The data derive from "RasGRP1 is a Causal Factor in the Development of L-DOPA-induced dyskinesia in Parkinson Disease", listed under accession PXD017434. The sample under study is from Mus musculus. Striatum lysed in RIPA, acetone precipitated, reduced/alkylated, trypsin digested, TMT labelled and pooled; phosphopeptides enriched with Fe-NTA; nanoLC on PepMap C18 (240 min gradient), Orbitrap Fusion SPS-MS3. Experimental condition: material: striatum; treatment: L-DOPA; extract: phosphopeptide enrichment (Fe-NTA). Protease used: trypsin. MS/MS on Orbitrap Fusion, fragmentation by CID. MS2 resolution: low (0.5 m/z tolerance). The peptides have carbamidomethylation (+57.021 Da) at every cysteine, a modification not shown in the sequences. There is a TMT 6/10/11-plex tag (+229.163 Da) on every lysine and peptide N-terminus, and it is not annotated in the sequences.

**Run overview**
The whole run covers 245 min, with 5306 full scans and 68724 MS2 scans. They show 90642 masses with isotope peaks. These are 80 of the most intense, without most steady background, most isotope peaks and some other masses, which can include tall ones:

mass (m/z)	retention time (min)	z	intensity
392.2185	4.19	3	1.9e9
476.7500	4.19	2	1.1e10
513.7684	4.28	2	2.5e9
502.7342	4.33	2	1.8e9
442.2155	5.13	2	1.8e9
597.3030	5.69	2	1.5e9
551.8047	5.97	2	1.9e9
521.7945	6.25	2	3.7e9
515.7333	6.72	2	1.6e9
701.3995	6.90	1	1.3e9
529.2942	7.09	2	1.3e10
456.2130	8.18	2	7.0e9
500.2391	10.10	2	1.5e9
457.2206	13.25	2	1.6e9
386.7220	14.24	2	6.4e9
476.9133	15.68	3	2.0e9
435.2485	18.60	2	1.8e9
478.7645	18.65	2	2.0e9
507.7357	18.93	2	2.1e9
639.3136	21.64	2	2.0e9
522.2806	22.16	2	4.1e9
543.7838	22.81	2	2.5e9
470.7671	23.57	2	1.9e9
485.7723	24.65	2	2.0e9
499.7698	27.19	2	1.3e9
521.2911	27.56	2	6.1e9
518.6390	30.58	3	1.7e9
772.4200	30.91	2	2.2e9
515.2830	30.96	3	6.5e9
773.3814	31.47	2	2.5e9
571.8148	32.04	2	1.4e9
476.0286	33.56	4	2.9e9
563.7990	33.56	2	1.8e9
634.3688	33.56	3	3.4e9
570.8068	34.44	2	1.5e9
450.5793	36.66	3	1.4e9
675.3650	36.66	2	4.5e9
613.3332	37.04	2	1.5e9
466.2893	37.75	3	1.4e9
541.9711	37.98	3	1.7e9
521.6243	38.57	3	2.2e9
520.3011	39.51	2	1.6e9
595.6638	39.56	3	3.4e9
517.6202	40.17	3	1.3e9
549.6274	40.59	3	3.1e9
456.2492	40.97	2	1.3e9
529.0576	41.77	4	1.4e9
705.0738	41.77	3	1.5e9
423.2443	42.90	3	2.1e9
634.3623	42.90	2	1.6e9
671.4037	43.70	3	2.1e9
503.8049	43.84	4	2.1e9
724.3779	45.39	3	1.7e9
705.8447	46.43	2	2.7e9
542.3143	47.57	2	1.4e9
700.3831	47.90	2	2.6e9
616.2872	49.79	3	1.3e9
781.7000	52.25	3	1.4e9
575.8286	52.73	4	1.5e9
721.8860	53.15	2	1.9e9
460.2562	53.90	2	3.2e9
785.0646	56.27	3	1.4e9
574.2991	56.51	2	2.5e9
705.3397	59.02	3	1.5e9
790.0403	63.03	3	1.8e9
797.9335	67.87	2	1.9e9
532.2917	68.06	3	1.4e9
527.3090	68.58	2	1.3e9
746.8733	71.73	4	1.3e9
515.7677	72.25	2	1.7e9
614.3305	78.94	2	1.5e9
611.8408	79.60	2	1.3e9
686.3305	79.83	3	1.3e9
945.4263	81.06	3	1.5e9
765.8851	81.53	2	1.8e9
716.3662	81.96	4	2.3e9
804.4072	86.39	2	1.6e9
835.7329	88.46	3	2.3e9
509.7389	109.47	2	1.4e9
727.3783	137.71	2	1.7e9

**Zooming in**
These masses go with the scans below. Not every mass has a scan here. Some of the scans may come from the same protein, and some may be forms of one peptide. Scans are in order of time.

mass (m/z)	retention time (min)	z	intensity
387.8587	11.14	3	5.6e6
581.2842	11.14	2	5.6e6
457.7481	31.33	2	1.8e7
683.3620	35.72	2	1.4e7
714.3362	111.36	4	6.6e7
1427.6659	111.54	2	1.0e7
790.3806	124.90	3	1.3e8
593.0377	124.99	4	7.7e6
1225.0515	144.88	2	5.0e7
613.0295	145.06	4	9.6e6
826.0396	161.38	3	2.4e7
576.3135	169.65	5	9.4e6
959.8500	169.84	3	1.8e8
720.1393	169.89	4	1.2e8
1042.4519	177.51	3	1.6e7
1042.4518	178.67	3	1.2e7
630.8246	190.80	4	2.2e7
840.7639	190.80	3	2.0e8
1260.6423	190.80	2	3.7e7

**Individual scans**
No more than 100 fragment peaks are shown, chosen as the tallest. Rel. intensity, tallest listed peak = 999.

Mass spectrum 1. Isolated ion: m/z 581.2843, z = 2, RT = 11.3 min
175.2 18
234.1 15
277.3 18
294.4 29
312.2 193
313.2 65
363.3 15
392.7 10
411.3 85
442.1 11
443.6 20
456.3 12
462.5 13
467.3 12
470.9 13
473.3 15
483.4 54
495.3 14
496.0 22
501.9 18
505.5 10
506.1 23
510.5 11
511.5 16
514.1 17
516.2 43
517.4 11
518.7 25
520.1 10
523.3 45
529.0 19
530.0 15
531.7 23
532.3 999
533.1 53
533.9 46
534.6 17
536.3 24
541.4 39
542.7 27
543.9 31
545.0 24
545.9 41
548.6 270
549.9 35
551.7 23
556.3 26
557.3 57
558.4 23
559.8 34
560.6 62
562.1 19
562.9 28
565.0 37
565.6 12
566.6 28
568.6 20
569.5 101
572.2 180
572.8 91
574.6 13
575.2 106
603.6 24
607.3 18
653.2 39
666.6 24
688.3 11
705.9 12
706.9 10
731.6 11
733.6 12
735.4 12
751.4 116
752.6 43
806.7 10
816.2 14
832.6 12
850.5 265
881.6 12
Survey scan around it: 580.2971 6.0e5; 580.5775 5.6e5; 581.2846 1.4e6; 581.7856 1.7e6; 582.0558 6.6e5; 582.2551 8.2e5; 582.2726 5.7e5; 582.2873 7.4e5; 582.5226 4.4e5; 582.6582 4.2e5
Likeliest peptide: T[Phospho]PVQDHR (prob. 0.95)
From: Microtubule-associated protein 1B (Map1b, P14873)
Explained peaks:
prec-H3PO4++	532.3
b5	850.5
y2	312.2
prec-H2O++	572.2
y6	751.4
b1	411.3

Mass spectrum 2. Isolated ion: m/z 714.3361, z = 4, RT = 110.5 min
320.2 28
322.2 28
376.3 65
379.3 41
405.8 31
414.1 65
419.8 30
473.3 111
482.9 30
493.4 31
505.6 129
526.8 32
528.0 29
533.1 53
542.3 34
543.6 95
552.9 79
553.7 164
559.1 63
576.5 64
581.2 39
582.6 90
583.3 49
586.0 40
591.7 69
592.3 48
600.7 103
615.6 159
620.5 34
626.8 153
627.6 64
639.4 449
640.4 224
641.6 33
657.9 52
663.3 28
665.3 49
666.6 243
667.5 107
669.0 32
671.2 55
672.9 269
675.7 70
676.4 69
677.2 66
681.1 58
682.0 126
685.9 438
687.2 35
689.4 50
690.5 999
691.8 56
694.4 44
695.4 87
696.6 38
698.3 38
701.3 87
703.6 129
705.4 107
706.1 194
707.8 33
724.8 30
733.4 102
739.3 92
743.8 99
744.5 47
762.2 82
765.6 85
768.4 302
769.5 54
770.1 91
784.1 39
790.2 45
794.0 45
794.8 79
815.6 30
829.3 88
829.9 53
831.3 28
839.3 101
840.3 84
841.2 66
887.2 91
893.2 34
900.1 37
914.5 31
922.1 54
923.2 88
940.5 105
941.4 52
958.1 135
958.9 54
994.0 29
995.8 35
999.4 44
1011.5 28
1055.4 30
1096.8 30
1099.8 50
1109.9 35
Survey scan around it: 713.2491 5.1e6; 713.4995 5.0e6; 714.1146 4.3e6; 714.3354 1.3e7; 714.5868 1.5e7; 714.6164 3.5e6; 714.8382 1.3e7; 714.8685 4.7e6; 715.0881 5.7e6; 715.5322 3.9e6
Likeliest peptide: ETAAAHQASSS[Phospho]PPIDAATAEPYGFR (prob. 0.75); or ETAAAHQASS[Phospho]SPPIDAATAEPYGFR (prob. 0.15); or ETAAAHQAS[Phospho]SSPPIDAATAEPYGFR (prob. 0.10)
From: Microtubule-associated protein 1B (Map1b, P14873)
Explained peaks for the first candidate:
y5	639.4
y6	768.4
y5 isotope	640.4
b11-H3PO4++	626.8
b17++	958.1
y8	940.5
y7	839.3
b15++	887.2
y13-H2O++ or y20-H3PO4+++	695.4
y6 isotope	769.5
y8 isotope	941.4
y3	379.3
y4	542.3
y2	322.2
y9	1011.5

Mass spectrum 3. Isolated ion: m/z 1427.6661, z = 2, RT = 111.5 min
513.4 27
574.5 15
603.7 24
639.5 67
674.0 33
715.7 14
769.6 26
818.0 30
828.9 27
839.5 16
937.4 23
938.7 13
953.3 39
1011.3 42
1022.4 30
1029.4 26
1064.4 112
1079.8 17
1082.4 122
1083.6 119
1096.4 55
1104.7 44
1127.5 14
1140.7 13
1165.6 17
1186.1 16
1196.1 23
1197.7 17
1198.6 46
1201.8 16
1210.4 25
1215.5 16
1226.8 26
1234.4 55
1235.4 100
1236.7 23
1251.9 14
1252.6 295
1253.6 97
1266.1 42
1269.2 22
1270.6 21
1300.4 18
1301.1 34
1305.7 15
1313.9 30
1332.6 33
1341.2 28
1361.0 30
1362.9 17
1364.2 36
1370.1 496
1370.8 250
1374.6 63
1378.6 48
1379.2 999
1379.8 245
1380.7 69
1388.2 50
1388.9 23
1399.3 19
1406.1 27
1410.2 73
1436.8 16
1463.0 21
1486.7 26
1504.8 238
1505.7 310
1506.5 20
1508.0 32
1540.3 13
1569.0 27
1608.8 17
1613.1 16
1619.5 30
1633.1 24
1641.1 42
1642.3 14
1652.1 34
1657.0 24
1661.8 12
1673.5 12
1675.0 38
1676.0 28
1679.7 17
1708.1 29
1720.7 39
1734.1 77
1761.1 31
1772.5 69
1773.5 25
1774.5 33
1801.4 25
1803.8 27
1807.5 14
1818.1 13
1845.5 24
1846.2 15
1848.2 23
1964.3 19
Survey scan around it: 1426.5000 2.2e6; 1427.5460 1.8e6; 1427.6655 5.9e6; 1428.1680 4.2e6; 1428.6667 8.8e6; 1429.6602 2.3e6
Likeliest peptide: ETAAAHQASSS[Phospho]PPIDAATAEPYGFR (prob. 0.80)
From: Microtubule-associated protein 1B (Map1b, P14873), if the peptide is right
Explained peaks:
b11-H3PO4	1252.6
y14	1504.8
y10	1082.4
y10-H2O	1064.4
b11-H3PO4 isotope	1253.6
b9	1096.4
y9	1011.3
y14-H2O	1486.7

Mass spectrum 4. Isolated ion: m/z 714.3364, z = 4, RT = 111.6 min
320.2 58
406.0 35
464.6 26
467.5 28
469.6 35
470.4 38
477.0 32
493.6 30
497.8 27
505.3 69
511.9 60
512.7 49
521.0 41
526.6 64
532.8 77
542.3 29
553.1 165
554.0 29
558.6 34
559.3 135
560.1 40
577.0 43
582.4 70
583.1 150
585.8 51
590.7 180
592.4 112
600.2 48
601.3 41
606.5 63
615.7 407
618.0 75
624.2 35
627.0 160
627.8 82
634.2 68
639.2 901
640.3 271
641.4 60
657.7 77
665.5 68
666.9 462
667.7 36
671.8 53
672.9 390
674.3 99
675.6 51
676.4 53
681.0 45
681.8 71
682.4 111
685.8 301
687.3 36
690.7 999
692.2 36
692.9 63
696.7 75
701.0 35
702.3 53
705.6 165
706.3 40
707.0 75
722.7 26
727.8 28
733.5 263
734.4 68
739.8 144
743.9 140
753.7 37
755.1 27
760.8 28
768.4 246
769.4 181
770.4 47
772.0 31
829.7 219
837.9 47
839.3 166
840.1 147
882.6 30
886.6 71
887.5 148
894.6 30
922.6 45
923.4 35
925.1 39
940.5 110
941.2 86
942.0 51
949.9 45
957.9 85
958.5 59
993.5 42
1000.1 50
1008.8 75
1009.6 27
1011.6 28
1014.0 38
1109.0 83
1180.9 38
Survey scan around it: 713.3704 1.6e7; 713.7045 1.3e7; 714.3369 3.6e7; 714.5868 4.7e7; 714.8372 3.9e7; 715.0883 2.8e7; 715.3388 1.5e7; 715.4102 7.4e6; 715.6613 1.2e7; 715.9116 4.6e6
Likeliest peptide: ETAAAHQASSS[Phospho]PPIDAATAEPYGFR (prob. 0.70); or ETAAAHQAS[Phospho]SSPPIDAATAEPYGFR (prob. 0.15); or ETAAAHQASS[Phospho]SPPIDAATAEPYGFR (prob. 0.15)
From: Microtubule-associated protein 1B (Map1b, P14873)
Explained peaks for the first candidate:
y5	639.2
y5 isotope	640.3
y6	768.4
b14++	829.7
y7	839.3
b11-H3PO4++	627.0
y14-H2O++	743.9
b10++	592.4
y8	940.5
b17++	957.9
b15-H3PO4++	837.9

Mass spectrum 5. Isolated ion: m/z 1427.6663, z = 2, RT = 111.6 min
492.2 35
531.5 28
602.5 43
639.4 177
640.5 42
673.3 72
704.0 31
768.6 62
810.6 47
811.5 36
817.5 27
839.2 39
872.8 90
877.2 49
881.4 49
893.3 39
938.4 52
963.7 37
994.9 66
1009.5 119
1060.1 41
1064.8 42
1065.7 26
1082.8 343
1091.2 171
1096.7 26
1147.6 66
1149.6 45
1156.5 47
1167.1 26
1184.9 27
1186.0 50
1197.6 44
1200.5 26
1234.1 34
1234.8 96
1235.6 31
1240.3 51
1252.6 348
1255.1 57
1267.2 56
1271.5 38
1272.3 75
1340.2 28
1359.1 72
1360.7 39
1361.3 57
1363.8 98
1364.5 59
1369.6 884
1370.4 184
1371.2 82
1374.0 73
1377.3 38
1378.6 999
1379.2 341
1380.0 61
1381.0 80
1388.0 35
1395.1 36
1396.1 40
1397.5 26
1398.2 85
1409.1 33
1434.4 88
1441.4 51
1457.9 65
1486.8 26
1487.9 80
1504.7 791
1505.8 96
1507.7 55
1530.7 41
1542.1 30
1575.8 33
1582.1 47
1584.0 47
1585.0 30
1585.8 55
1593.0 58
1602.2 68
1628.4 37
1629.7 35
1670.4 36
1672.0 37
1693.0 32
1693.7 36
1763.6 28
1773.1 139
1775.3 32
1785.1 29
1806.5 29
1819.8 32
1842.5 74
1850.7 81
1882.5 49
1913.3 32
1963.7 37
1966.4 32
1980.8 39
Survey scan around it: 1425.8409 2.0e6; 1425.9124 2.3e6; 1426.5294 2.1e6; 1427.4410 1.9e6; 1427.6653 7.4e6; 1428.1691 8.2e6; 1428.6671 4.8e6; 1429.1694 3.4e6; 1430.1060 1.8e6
Likeliest peptide: ETAAAHQASSS[Phospho]PPIDAATAEPYGFR (prob. 0.95)
From: Microtubule-associated protein 1B (Map1b, P14873)
Explained peaks:
prec-H3PO4++	1378.6
y14	1504.7
b11-H3PO4	1252.6
y10	1082.8
y5	639.4
b15	1773.1
b8	1009.5
y14 isotope	1505.8
y14-NH3	1487.9
b5	673.3
y6	768.6
b7	938.4
b6	810.6
y11	1197.6
b4	602.5
y5 isotope	640.5
b3	531.5
y14-H2O	1486.8
b9	1096.7

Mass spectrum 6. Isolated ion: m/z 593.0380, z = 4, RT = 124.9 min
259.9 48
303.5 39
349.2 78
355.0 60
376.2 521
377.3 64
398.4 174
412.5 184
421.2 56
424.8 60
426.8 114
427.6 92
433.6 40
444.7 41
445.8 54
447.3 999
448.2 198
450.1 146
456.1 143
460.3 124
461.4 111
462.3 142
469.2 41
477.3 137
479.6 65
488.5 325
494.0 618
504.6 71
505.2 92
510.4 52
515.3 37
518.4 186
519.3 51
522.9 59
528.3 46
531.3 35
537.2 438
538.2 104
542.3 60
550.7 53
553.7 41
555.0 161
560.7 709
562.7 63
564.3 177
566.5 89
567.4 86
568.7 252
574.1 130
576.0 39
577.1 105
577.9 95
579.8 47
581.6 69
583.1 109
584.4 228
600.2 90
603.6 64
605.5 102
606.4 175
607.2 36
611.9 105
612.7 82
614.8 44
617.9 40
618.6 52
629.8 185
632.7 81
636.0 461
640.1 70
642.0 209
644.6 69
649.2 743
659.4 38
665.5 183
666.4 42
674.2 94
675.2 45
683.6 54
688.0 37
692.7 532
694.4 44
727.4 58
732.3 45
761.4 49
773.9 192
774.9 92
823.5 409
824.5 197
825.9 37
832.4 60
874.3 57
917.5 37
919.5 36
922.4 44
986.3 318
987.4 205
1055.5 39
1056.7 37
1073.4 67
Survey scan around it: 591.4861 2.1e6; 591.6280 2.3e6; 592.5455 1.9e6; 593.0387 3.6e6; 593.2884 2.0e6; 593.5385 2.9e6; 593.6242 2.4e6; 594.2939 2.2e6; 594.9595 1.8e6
Likeliest peptide: ESS[Phospho]PLYSPGFSDSTSAAK (prob. 0.85); or ES[Phospho]SPLYSPGFSDSTSAAK (prob. 0.15)
From: Microtubule-associated protein 1B (Map1b, P14873)
Explained peaks for the first candidate:
y2	447.3
y11++	649.2
y12++	692.7
y1	376.2
b5 or b13-H2O++	823.5
b6	986.3
prec-H3PO4++++	568.7
b6 isotope	987.4
y2 isotope	448.2
y13++	773.9
y3	518.4
y4 or b9-H2O++	605.5
y10++	600.2
b7	1073.4
y1 isotope	377.3
y3 isotope	519.3
b3-H3PO4	515.3

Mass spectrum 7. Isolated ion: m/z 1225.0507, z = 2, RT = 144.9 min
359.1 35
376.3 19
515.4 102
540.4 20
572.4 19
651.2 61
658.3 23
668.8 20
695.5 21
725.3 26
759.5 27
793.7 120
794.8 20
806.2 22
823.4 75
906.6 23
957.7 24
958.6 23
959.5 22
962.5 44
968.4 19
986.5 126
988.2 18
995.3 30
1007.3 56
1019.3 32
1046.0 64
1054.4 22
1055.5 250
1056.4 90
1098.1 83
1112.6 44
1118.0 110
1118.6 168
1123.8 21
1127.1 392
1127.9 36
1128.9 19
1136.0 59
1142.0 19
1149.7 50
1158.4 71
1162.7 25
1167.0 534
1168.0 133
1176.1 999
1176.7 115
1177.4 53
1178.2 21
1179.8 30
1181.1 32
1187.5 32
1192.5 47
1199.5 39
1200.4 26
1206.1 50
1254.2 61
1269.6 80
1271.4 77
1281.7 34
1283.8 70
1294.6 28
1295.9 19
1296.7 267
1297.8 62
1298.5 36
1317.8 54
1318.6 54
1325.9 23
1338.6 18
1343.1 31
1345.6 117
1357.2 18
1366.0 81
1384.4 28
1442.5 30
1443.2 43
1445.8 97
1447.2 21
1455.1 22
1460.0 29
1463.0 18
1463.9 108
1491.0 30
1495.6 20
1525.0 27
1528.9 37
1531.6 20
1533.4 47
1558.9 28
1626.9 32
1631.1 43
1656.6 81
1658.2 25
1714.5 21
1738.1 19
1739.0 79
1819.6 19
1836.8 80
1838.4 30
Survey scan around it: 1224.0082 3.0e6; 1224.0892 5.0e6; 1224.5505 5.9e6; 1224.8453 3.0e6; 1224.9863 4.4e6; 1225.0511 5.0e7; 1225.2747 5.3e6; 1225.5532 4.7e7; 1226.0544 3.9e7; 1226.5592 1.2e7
Likeliest peptide: ESS[Phospho]PLYS[Phospho]PGFSDSTSAAK (prob. 0.75); or ES[Phospho]SPLYS[Phospho]PGFSDSTSAAK (prob. 0.25)
From: Microtubule-associated protein 1B (Map1b, P14873)
Explained peaks for the first candidate:
prec-H3PO4++	1176.1
y11	1296.7
b7-H3PO4	1055.5
b6	986.5
y12	1463.9
b3-H3PO4	515.4
b7-H3PO4 isotope	1056.4
b12	1656.6
y15	1836.8
y15-H3PO4	1739.0
b5	823.4
y17++	1046.0
y11 isotope	1297.8
y13	1626.9
b5-H3PO4	725.3
b6-H2O	968.4
y1	376.3

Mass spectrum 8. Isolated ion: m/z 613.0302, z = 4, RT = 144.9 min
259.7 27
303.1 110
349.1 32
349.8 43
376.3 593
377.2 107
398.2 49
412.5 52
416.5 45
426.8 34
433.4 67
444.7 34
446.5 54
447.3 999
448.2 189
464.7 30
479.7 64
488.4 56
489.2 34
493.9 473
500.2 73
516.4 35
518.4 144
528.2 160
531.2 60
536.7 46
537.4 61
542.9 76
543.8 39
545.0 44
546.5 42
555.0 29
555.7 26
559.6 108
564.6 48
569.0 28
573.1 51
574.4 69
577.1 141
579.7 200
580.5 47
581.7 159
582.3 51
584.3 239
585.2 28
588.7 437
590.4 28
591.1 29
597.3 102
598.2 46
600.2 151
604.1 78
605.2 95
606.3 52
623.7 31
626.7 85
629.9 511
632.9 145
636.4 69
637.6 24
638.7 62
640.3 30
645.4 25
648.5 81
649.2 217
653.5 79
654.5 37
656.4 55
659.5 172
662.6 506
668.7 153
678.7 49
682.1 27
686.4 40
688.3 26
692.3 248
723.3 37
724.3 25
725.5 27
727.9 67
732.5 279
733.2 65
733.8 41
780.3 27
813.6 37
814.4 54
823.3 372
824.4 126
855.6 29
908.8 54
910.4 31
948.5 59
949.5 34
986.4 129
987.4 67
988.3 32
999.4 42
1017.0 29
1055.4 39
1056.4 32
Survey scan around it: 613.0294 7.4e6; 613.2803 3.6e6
Likeliest peptide: ESS[Phospho]PLYS[Phospho]PGFSDSTSAAK (prob. 0.40); or ESS[Phospho]PLYSPGFSDS[Phospho]TSAAK (prob. 0.15); or ESS[Phospho]PLYSPGFS[Phospho]DSTSAAK (prob. 0.10); or ES[Phospho]SPLYS[Phospho]PGFSDSTSAAK (prob. 0.10)
From: Microtubule-associated protein 1B (Map1b, P14873), if the peptide is right
Explained peaks for the first candidate:
y2	447.3
y1	376.3
b6++	493.9
prec-H3PO4++++	588.7
b5	823.3
y12++	732.5
b4-H2O	692.3
y11++	649.2
y2 isotope	448.2
y10++	600.2
y3	518.4
b6	986.4
b5 isotope	824.4
y1 isotope	377.2
b9-H3PO4++ or y4	605.2
b6 isotope	987.4
b7-H3PO4	1055.4
b7-H3PO4 isotope	1056.4

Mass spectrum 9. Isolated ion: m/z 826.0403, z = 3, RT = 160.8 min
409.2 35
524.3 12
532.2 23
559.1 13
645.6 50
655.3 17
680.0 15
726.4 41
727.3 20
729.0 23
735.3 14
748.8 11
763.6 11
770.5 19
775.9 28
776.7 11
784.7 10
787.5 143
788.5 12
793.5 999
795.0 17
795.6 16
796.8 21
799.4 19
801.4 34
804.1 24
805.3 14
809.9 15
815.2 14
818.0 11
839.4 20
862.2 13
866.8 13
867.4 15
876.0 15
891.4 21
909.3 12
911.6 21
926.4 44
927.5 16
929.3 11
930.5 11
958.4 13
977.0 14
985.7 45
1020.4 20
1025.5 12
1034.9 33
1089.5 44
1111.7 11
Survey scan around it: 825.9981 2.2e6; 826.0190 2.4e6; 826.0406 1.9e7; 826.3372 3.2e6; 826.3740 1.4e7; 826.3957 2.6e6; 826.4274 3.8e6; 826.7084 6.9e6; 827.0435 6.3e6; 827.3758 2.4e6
Likeliest peptide: SIEFGQES[Phospho]PEHSLAMDFSR (prob. 0.99)
From: Microtubule-associated protein 1B (Map1b, P14873)
Explained peaks:
b16-H3PO4++	985.7
b8-H3PO4	1089.5
y8	926.4
y6	726.4
y3	409.2
b16++	1034.9
b11++	775.9
y9++	532.2
y12++	729.0
b6	891.4
b14++	911.6
b7	1020.4
y8 isotope	927.5

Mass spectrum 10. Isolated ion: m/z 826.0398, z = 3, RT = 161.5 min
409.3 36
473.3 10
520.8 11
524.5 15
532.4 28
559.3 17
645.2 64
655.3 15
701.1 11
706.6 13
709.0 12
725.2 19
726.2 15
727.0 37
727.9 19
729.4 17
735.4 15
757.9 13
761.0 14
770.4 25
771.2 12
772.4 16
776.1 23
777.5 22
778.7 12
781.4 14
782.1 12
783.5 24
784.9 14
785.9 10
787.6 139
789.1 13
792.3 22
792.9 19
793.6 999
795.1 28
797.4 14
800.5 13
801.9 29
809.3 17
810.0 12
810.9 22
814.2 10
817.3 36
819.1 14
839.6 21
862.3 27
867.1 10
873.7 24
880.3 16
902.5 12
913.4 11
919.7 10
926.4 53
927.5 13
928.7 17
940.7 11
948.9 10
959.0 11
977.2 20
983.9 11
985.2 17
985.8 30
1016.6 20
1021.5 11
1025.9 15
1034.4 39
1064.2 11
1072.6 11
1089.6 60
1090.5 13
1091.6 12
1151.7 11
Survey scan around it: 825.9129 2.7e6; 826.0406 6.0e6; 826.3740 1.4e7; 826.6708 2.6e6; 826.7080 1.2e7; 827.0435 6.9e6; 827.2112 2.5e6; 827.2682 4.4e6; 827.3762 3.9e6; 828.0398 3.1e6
The same precursor as scan 9. Shared peaks include scan 9's b11++, y3, y8 and y9++.
Likeliest peptide: SIEFGQES[Phospho]PEHSLAMDFSR (prob. 0.98)
From: Microtubule-associated protein 1B (Map1b, P14873)
Explained peaks:
b8-H3PO4	1089.6
y8	926.4
b16++	1034.4
b11-H3PO4++	727.0
y3	409.3
b16-H3PO4++	985.8
y9++	532.4
b12-H3PO4++	770.4
b11++	776.1
y7	839.6
y8 isotope	927.5
b8-H3PO4 isotope	1090.5

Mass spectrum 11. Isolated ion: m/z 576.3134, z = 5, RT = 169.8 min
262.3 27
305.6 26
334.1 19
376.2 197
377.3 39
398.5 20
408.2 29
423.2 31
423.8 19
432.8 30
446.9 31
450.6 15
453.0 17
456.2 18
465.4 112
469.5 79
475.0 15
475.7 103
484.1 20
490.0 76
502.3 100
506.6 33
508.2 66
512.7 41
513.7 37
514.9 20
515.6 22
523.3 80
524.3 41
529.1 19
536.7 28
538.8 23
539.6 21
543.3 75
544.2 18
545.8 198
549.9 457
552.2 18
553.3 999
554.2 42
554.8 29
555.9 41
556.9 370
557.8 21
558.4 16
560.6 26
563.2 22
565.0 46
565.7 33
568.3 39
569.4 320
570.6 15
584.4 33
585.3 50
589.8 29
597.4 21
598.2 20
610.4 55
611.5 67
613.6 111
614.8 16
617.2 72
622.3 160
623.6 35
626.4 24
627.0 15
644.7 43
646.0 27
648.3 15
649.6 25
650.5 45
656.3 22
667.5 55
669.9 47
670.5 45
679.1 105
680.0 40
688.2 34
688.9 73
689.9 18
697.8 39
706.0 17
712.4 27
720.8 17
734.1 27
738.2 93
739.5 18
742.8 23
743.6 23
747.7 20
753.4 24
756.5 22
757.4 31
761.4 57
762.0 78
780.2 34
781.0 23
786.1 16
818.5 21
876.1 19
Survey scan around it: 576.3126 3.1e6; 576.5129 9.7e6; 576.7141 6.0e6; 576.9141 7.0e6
Likeliest peptide: KLGGDVS[Phospho]PTQIDVSQFGSFK (prob. 0.75); or KLGGDVSPT[Phospho]QIDVSQFGSFK (prob. 0.15); or KLGGDVSPTQIDVS[Phospho]QFGSFK (prob. 0.05)
From: Microtubule-associated protein 1B (Map1b, P14873)
Explained peaks for the first candidate:
prec-H3PO4^5	556.9
y1	376.2
y9++	622.3
b5++	465.4
y10++	679.1
y2	523.3
y3	610.4
y1 isotope	377.3
b10-H3PO4++	712.4

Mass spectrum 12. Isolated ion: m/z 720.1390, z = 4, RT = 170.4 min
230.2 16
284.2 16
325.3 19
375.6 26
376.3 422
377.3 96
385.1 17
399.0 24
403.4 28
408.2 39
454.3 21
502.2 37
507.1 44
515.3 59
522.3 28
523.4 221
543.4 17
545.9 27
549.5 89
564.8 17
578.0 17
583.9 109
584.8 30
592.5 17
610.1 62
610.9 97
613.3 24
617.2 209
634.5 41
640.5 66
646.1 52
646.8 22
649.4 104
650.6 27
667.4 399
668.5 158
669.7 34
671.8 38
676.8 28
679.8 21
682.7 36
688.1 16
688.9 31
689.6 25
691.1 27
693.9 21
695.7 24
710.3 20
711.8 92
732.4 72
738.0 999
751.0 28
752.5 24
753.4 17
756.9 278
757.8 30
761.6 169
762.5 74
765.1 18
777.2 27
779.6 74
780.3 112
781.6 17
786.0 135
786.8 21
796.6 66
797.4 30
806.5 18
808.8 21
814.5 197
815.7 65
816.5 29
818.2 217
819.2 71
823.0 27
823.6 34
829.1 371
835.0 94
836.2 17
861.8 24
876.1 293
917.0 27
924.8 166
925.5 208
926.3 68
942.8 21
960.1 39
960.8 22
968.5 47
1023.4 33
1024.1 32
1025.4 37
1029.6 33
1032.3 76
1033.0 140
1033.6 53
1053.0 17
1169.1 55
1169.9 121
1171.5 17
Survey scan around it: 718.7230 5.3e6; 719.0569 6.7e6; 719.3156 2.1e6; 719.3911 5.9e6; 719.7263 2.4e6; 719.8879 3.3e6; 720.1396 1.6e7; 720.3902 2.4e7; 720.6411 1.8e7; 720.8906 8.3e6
Likeliest peptide: KLGGDVS[Phospho]PTQIDVSQFGSFK (prob. 0.98)
From: Microtubule-associated protein 1B (Map1b, P14873)
Explained peaks:
y1	376.3
y4	667.4
y2	523.4
b11++	818.2
y5 or b4	814.5
b10++	761.6
y4 isotope	668.5
y4-H2O	649.4
y1 isotope	377.3
b7-H3PO4++	549.5
b14++	968.5
y7	1029.6

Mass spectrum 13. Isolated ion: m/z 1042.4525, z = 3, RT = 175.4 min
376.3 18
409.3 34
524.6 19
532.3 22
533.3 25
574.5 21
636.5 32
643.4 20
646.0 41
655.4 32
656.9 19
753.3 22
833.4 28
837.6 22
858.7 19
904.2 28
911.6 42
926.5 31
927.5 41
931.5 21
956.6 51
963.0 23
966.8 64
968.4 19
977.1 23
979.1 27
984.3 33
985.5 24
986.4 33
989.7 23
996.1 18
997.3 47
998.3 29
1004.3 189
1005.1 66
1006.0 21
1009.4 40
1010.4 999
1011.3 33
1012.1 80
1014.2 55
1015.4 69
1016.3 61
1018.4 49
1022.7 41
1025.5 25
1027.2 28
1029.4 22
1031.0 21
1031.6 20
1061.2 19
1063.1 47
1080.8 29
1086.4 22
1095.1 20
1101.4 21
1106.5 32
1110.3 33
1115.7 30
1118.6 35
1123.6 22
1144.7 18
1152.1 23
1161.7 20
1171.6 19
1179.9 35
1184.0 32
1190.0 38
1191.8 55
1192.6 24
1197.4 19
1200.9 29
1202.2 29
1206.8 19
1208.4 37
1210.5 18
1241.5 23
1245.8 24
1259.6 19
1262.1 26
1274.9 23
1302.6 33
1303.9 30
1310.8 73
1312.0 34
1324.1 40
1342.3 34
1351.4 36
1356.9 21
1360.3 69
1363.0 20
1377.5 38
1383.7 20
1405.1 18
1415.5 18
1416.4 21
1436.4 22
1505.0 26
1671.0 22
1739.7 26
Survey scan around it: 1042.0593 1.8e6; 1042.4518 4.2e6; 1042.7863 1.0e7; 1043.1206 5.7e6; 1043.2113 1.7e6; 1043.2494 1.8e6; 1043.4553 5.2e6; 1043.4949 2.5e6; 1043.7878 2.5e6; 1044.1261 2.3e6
Likeliest peptide: SEQSSMSIEFGQES[Phospho]PEHSLAMDFSR (prob. 0.80)
From: Microtubule-associated protein 1B (Map1b, P14873), if the peptide is right
Explained peaks:
b9	1208.4
y21-H3PO4++	1184.0
y8	926.5
b18-H3PO4++	1095.1

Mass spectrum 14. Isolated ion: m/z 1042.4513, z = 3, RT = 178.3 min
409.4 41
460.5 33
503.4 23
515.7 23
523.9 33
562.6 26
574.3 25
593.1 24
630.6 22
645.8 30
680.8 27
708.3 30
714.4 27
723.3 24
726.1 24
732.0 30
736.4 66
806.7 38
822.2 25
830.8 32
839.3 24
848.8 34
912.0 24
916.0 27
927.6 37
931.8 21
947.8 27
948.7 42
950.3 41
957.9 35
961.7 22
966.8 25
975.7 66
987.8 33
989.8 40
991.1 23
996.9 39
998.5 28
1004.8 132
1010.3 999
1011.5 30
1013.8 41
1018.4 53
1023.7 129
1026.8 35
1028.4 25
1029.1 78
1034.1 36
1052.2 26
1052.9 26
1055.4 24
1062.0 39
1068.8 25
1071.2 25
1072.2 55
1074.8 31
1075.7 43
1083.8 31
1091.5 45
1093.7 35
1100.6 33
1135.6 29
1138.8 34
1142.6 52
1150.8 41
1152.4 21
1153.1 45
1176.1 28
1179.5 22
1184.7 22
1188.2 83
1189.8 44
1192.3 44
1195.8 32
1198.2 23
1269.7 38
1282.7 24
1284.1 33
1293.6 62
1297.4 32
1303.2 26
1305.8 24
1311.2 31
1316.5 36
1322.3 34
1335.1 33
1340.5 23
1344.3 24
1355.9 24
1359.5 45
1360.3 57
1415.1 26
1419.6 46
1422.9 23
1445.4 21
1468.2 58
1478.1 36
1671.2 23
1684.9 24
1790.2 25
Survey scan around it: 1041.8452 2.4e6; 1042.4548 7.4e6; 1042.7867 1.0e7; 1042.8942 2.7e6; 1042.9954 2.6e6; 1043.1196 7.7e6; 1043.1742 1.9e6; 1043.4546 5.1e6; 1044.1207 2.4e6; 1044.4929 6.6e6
Likeliest peptide: SEQSSMSIEFGQES[Phospho]PEHSLAMDFSR (prob. 0.80); or SEQSSMSIEFGQESPEHS[Phospho]LAMDFSR (prob. 0.05)
From: Microtubule-associated protein 1B (Map1b, P14873)
Explained peaks for the first candidate:
y17++	1023.7
b3	574.3
y7	839.3

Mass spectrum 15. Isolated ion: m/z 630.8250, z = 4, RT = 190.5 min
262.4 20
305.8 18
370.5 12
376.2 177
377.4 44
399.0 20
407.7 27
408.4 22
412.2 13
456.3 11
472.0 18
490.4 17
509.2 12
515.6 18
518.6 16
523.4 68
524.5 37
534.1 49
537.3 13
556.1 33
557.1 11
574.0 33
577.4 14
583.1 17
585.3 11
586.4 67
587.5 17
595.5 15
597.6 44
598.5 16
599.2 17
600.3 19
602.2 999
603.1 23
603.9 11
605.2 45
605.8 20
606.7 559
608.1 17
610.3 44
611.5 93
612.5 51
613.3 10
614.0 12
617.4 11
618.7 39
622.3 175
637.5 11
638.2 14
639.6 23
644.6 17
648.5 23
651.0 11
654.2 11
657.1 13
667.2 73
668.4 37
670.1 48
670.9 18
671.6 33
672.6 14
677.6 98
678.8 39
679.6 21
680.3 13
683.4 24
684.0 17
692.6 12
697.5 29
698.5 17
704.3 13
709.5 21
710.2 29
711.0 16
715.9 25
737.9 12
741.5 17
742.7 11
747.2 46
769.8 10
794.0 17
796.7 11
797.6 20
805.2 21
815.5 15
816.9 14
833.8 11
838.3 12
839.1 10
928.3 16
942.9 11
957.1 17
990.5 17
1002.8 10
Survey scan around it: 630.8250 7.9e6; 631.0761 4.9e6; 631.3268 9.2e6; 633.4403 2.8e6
Relative to scan 12, this peptide measures about 357.26 Da lighter. Recurring here: that scan's y1, y2 and y4.
Likeliest peptide: LGGDVS[Phospho]PTQIDVSQFGSFK (prob. 0.90)
From: Microtubule-associated protein 1B (Map1b, P14873)
Explained peaks:
prec-H3PO4++++	606.7
y1	376.2
y9++	622.3
y4	667.2
y2	523.4
y1 isotope	377.4
y3	610.3
y10++	678.8
y4 isotope	668.4

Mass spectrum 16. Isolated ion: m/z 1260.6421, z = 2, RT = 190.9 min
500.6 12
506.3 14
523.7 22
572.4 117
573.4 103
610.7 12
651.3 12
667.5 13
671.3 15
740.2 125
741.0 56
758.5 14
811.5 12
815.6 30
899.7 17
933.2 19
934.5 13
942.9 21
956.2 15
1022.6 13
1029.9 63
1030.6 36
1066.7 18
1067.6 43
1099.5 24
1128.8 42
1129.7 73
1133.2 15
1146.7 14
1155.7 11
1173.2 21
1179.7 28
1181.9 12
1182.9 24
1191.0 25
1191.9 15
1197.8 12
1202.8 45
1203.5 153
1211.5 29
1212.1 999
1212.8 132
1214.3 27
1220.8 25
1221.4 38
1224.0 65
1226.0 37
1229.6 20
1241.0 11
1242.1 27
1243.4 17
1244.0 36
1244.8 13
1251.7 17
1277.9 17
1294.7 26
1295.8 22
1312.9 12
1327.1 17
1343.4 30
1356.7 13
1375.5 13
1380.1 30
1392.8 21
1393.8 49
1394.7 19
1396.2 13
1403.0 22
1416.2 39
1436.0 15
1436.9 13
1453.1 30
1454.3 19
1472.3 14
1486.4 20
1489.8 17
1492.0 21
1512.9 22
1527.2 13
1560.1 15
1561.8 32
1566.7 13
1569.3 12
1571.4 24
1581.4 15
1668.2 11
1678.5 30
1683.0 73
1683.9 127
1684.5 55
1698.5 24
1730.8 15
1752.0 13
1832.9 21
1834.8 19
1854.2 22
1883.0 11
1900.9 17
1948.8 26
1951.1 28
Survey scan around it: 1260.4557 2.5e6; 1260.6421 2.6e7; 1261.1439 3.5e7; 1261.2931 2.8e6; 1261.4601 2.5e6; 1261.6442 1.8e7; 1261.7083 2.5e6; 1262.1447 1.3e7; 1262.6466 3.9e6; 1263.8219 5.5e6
Likeliest peptide: LGGDVS[Phospho]PTQIDVSQFGSFK (prob. 0.95)
From: Microtubule-associated protein 1B (Map1b, P14873)
Explained peaks:
prec-H3PO4++	1212.1
b4	572.4
y13	1683.0
y7	1029.9
b12-H3PO4	1393.8
y8	1128.8
y9	1244.0
b13-NH3	1561.8
b10-H3PO4	1179.7
b11-H3PO4	1294.7
y2	523.7
b11-H3PO4 isotope	1295.8
b15	1854.2
y6	942.9
b11	1392.8
b12	1492.0
b12-H3PO4 isotope	1394.7
b9-H3PO4	1066.7

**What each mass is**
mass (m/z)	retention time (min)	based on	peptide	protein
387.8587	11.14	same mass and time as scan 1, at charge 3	T[Phospho]PVQDHR	Map1b
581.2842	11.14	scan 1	T[Phospho]PVQDHR	Map1b
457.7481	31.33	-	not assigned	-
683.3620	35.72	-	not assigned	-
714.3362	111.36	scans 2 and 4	ETAAAHQASSS[Phospho]PPIDAATAEPYGFR (site uncertain)	Map1b
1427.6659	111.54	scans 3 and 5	ETAAAHQASSS[Phospho]PPIDAATAEPYGFR	Map1b
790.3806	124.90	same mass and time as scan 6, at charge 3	ESS[Phospho]PLYSPGFSDSTSAAK (site uncertain)	Map1b
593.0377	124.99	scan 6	ESS[Phospho]PLYSPGFSDSTSAAK (site uncertain)	Map1b
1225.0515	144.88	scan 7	ESS[Phospho]PLYS[Phospho]PGFSDSTSAAK (site uncertain)	Map1b
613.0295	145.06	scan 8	ESS[Phospho]PLYS[Phospho]PGFSDSTSAAK (only a guess)	Map1b, if the peptide is right
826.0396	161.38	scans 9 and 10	SIEFGQES[Phospho]PEHSLAMDFSR	Map1b
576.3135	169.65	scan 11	KLGGDVS[Phospho]PTQIDVSQFGSFK (site uncertain)	Map1b
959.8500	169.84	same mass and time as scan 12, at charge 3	KLGGDVS[Phospho]PTQIDVSQFGSFK	Map1b
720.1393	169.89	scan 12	KLGGDVS[Phospho]PTQIDVSQFGSFK	Map1b
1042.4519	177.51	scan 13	SEQSSMSIEFGQES[Phospho]PEHSLAMDFSR (uncertain)	Map1b, if the peptide is right
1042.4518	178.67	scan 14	SEQSSMSIEFGQES[Phospho]PEHSLAMDFSR (site uncertain)	Map1b
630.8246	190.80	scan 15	LGGDVS[Phospho]PTQIDVSQFGSFK	Map1b
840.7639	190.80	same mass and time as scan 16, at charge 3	LGGDVS[Phospho]PTQIDVSQFGSFK	Map1b
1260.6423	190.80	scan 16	LGGDVS[Phospho]PTQIDVSQFGSFK	Map1b

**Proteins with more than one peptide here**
- Scans 1, 2, 4, 5, 6, 7, 9, 10, 11, 12, 14, 15 and 16: 7 peptides of Microtubule-associated protein 1B (Map1b, P14873). These scans cover residues 1491-1510, 1629-1660 and 1787-1829 of its 2464 residues. Scans 3, 8 and 13 may belong here too.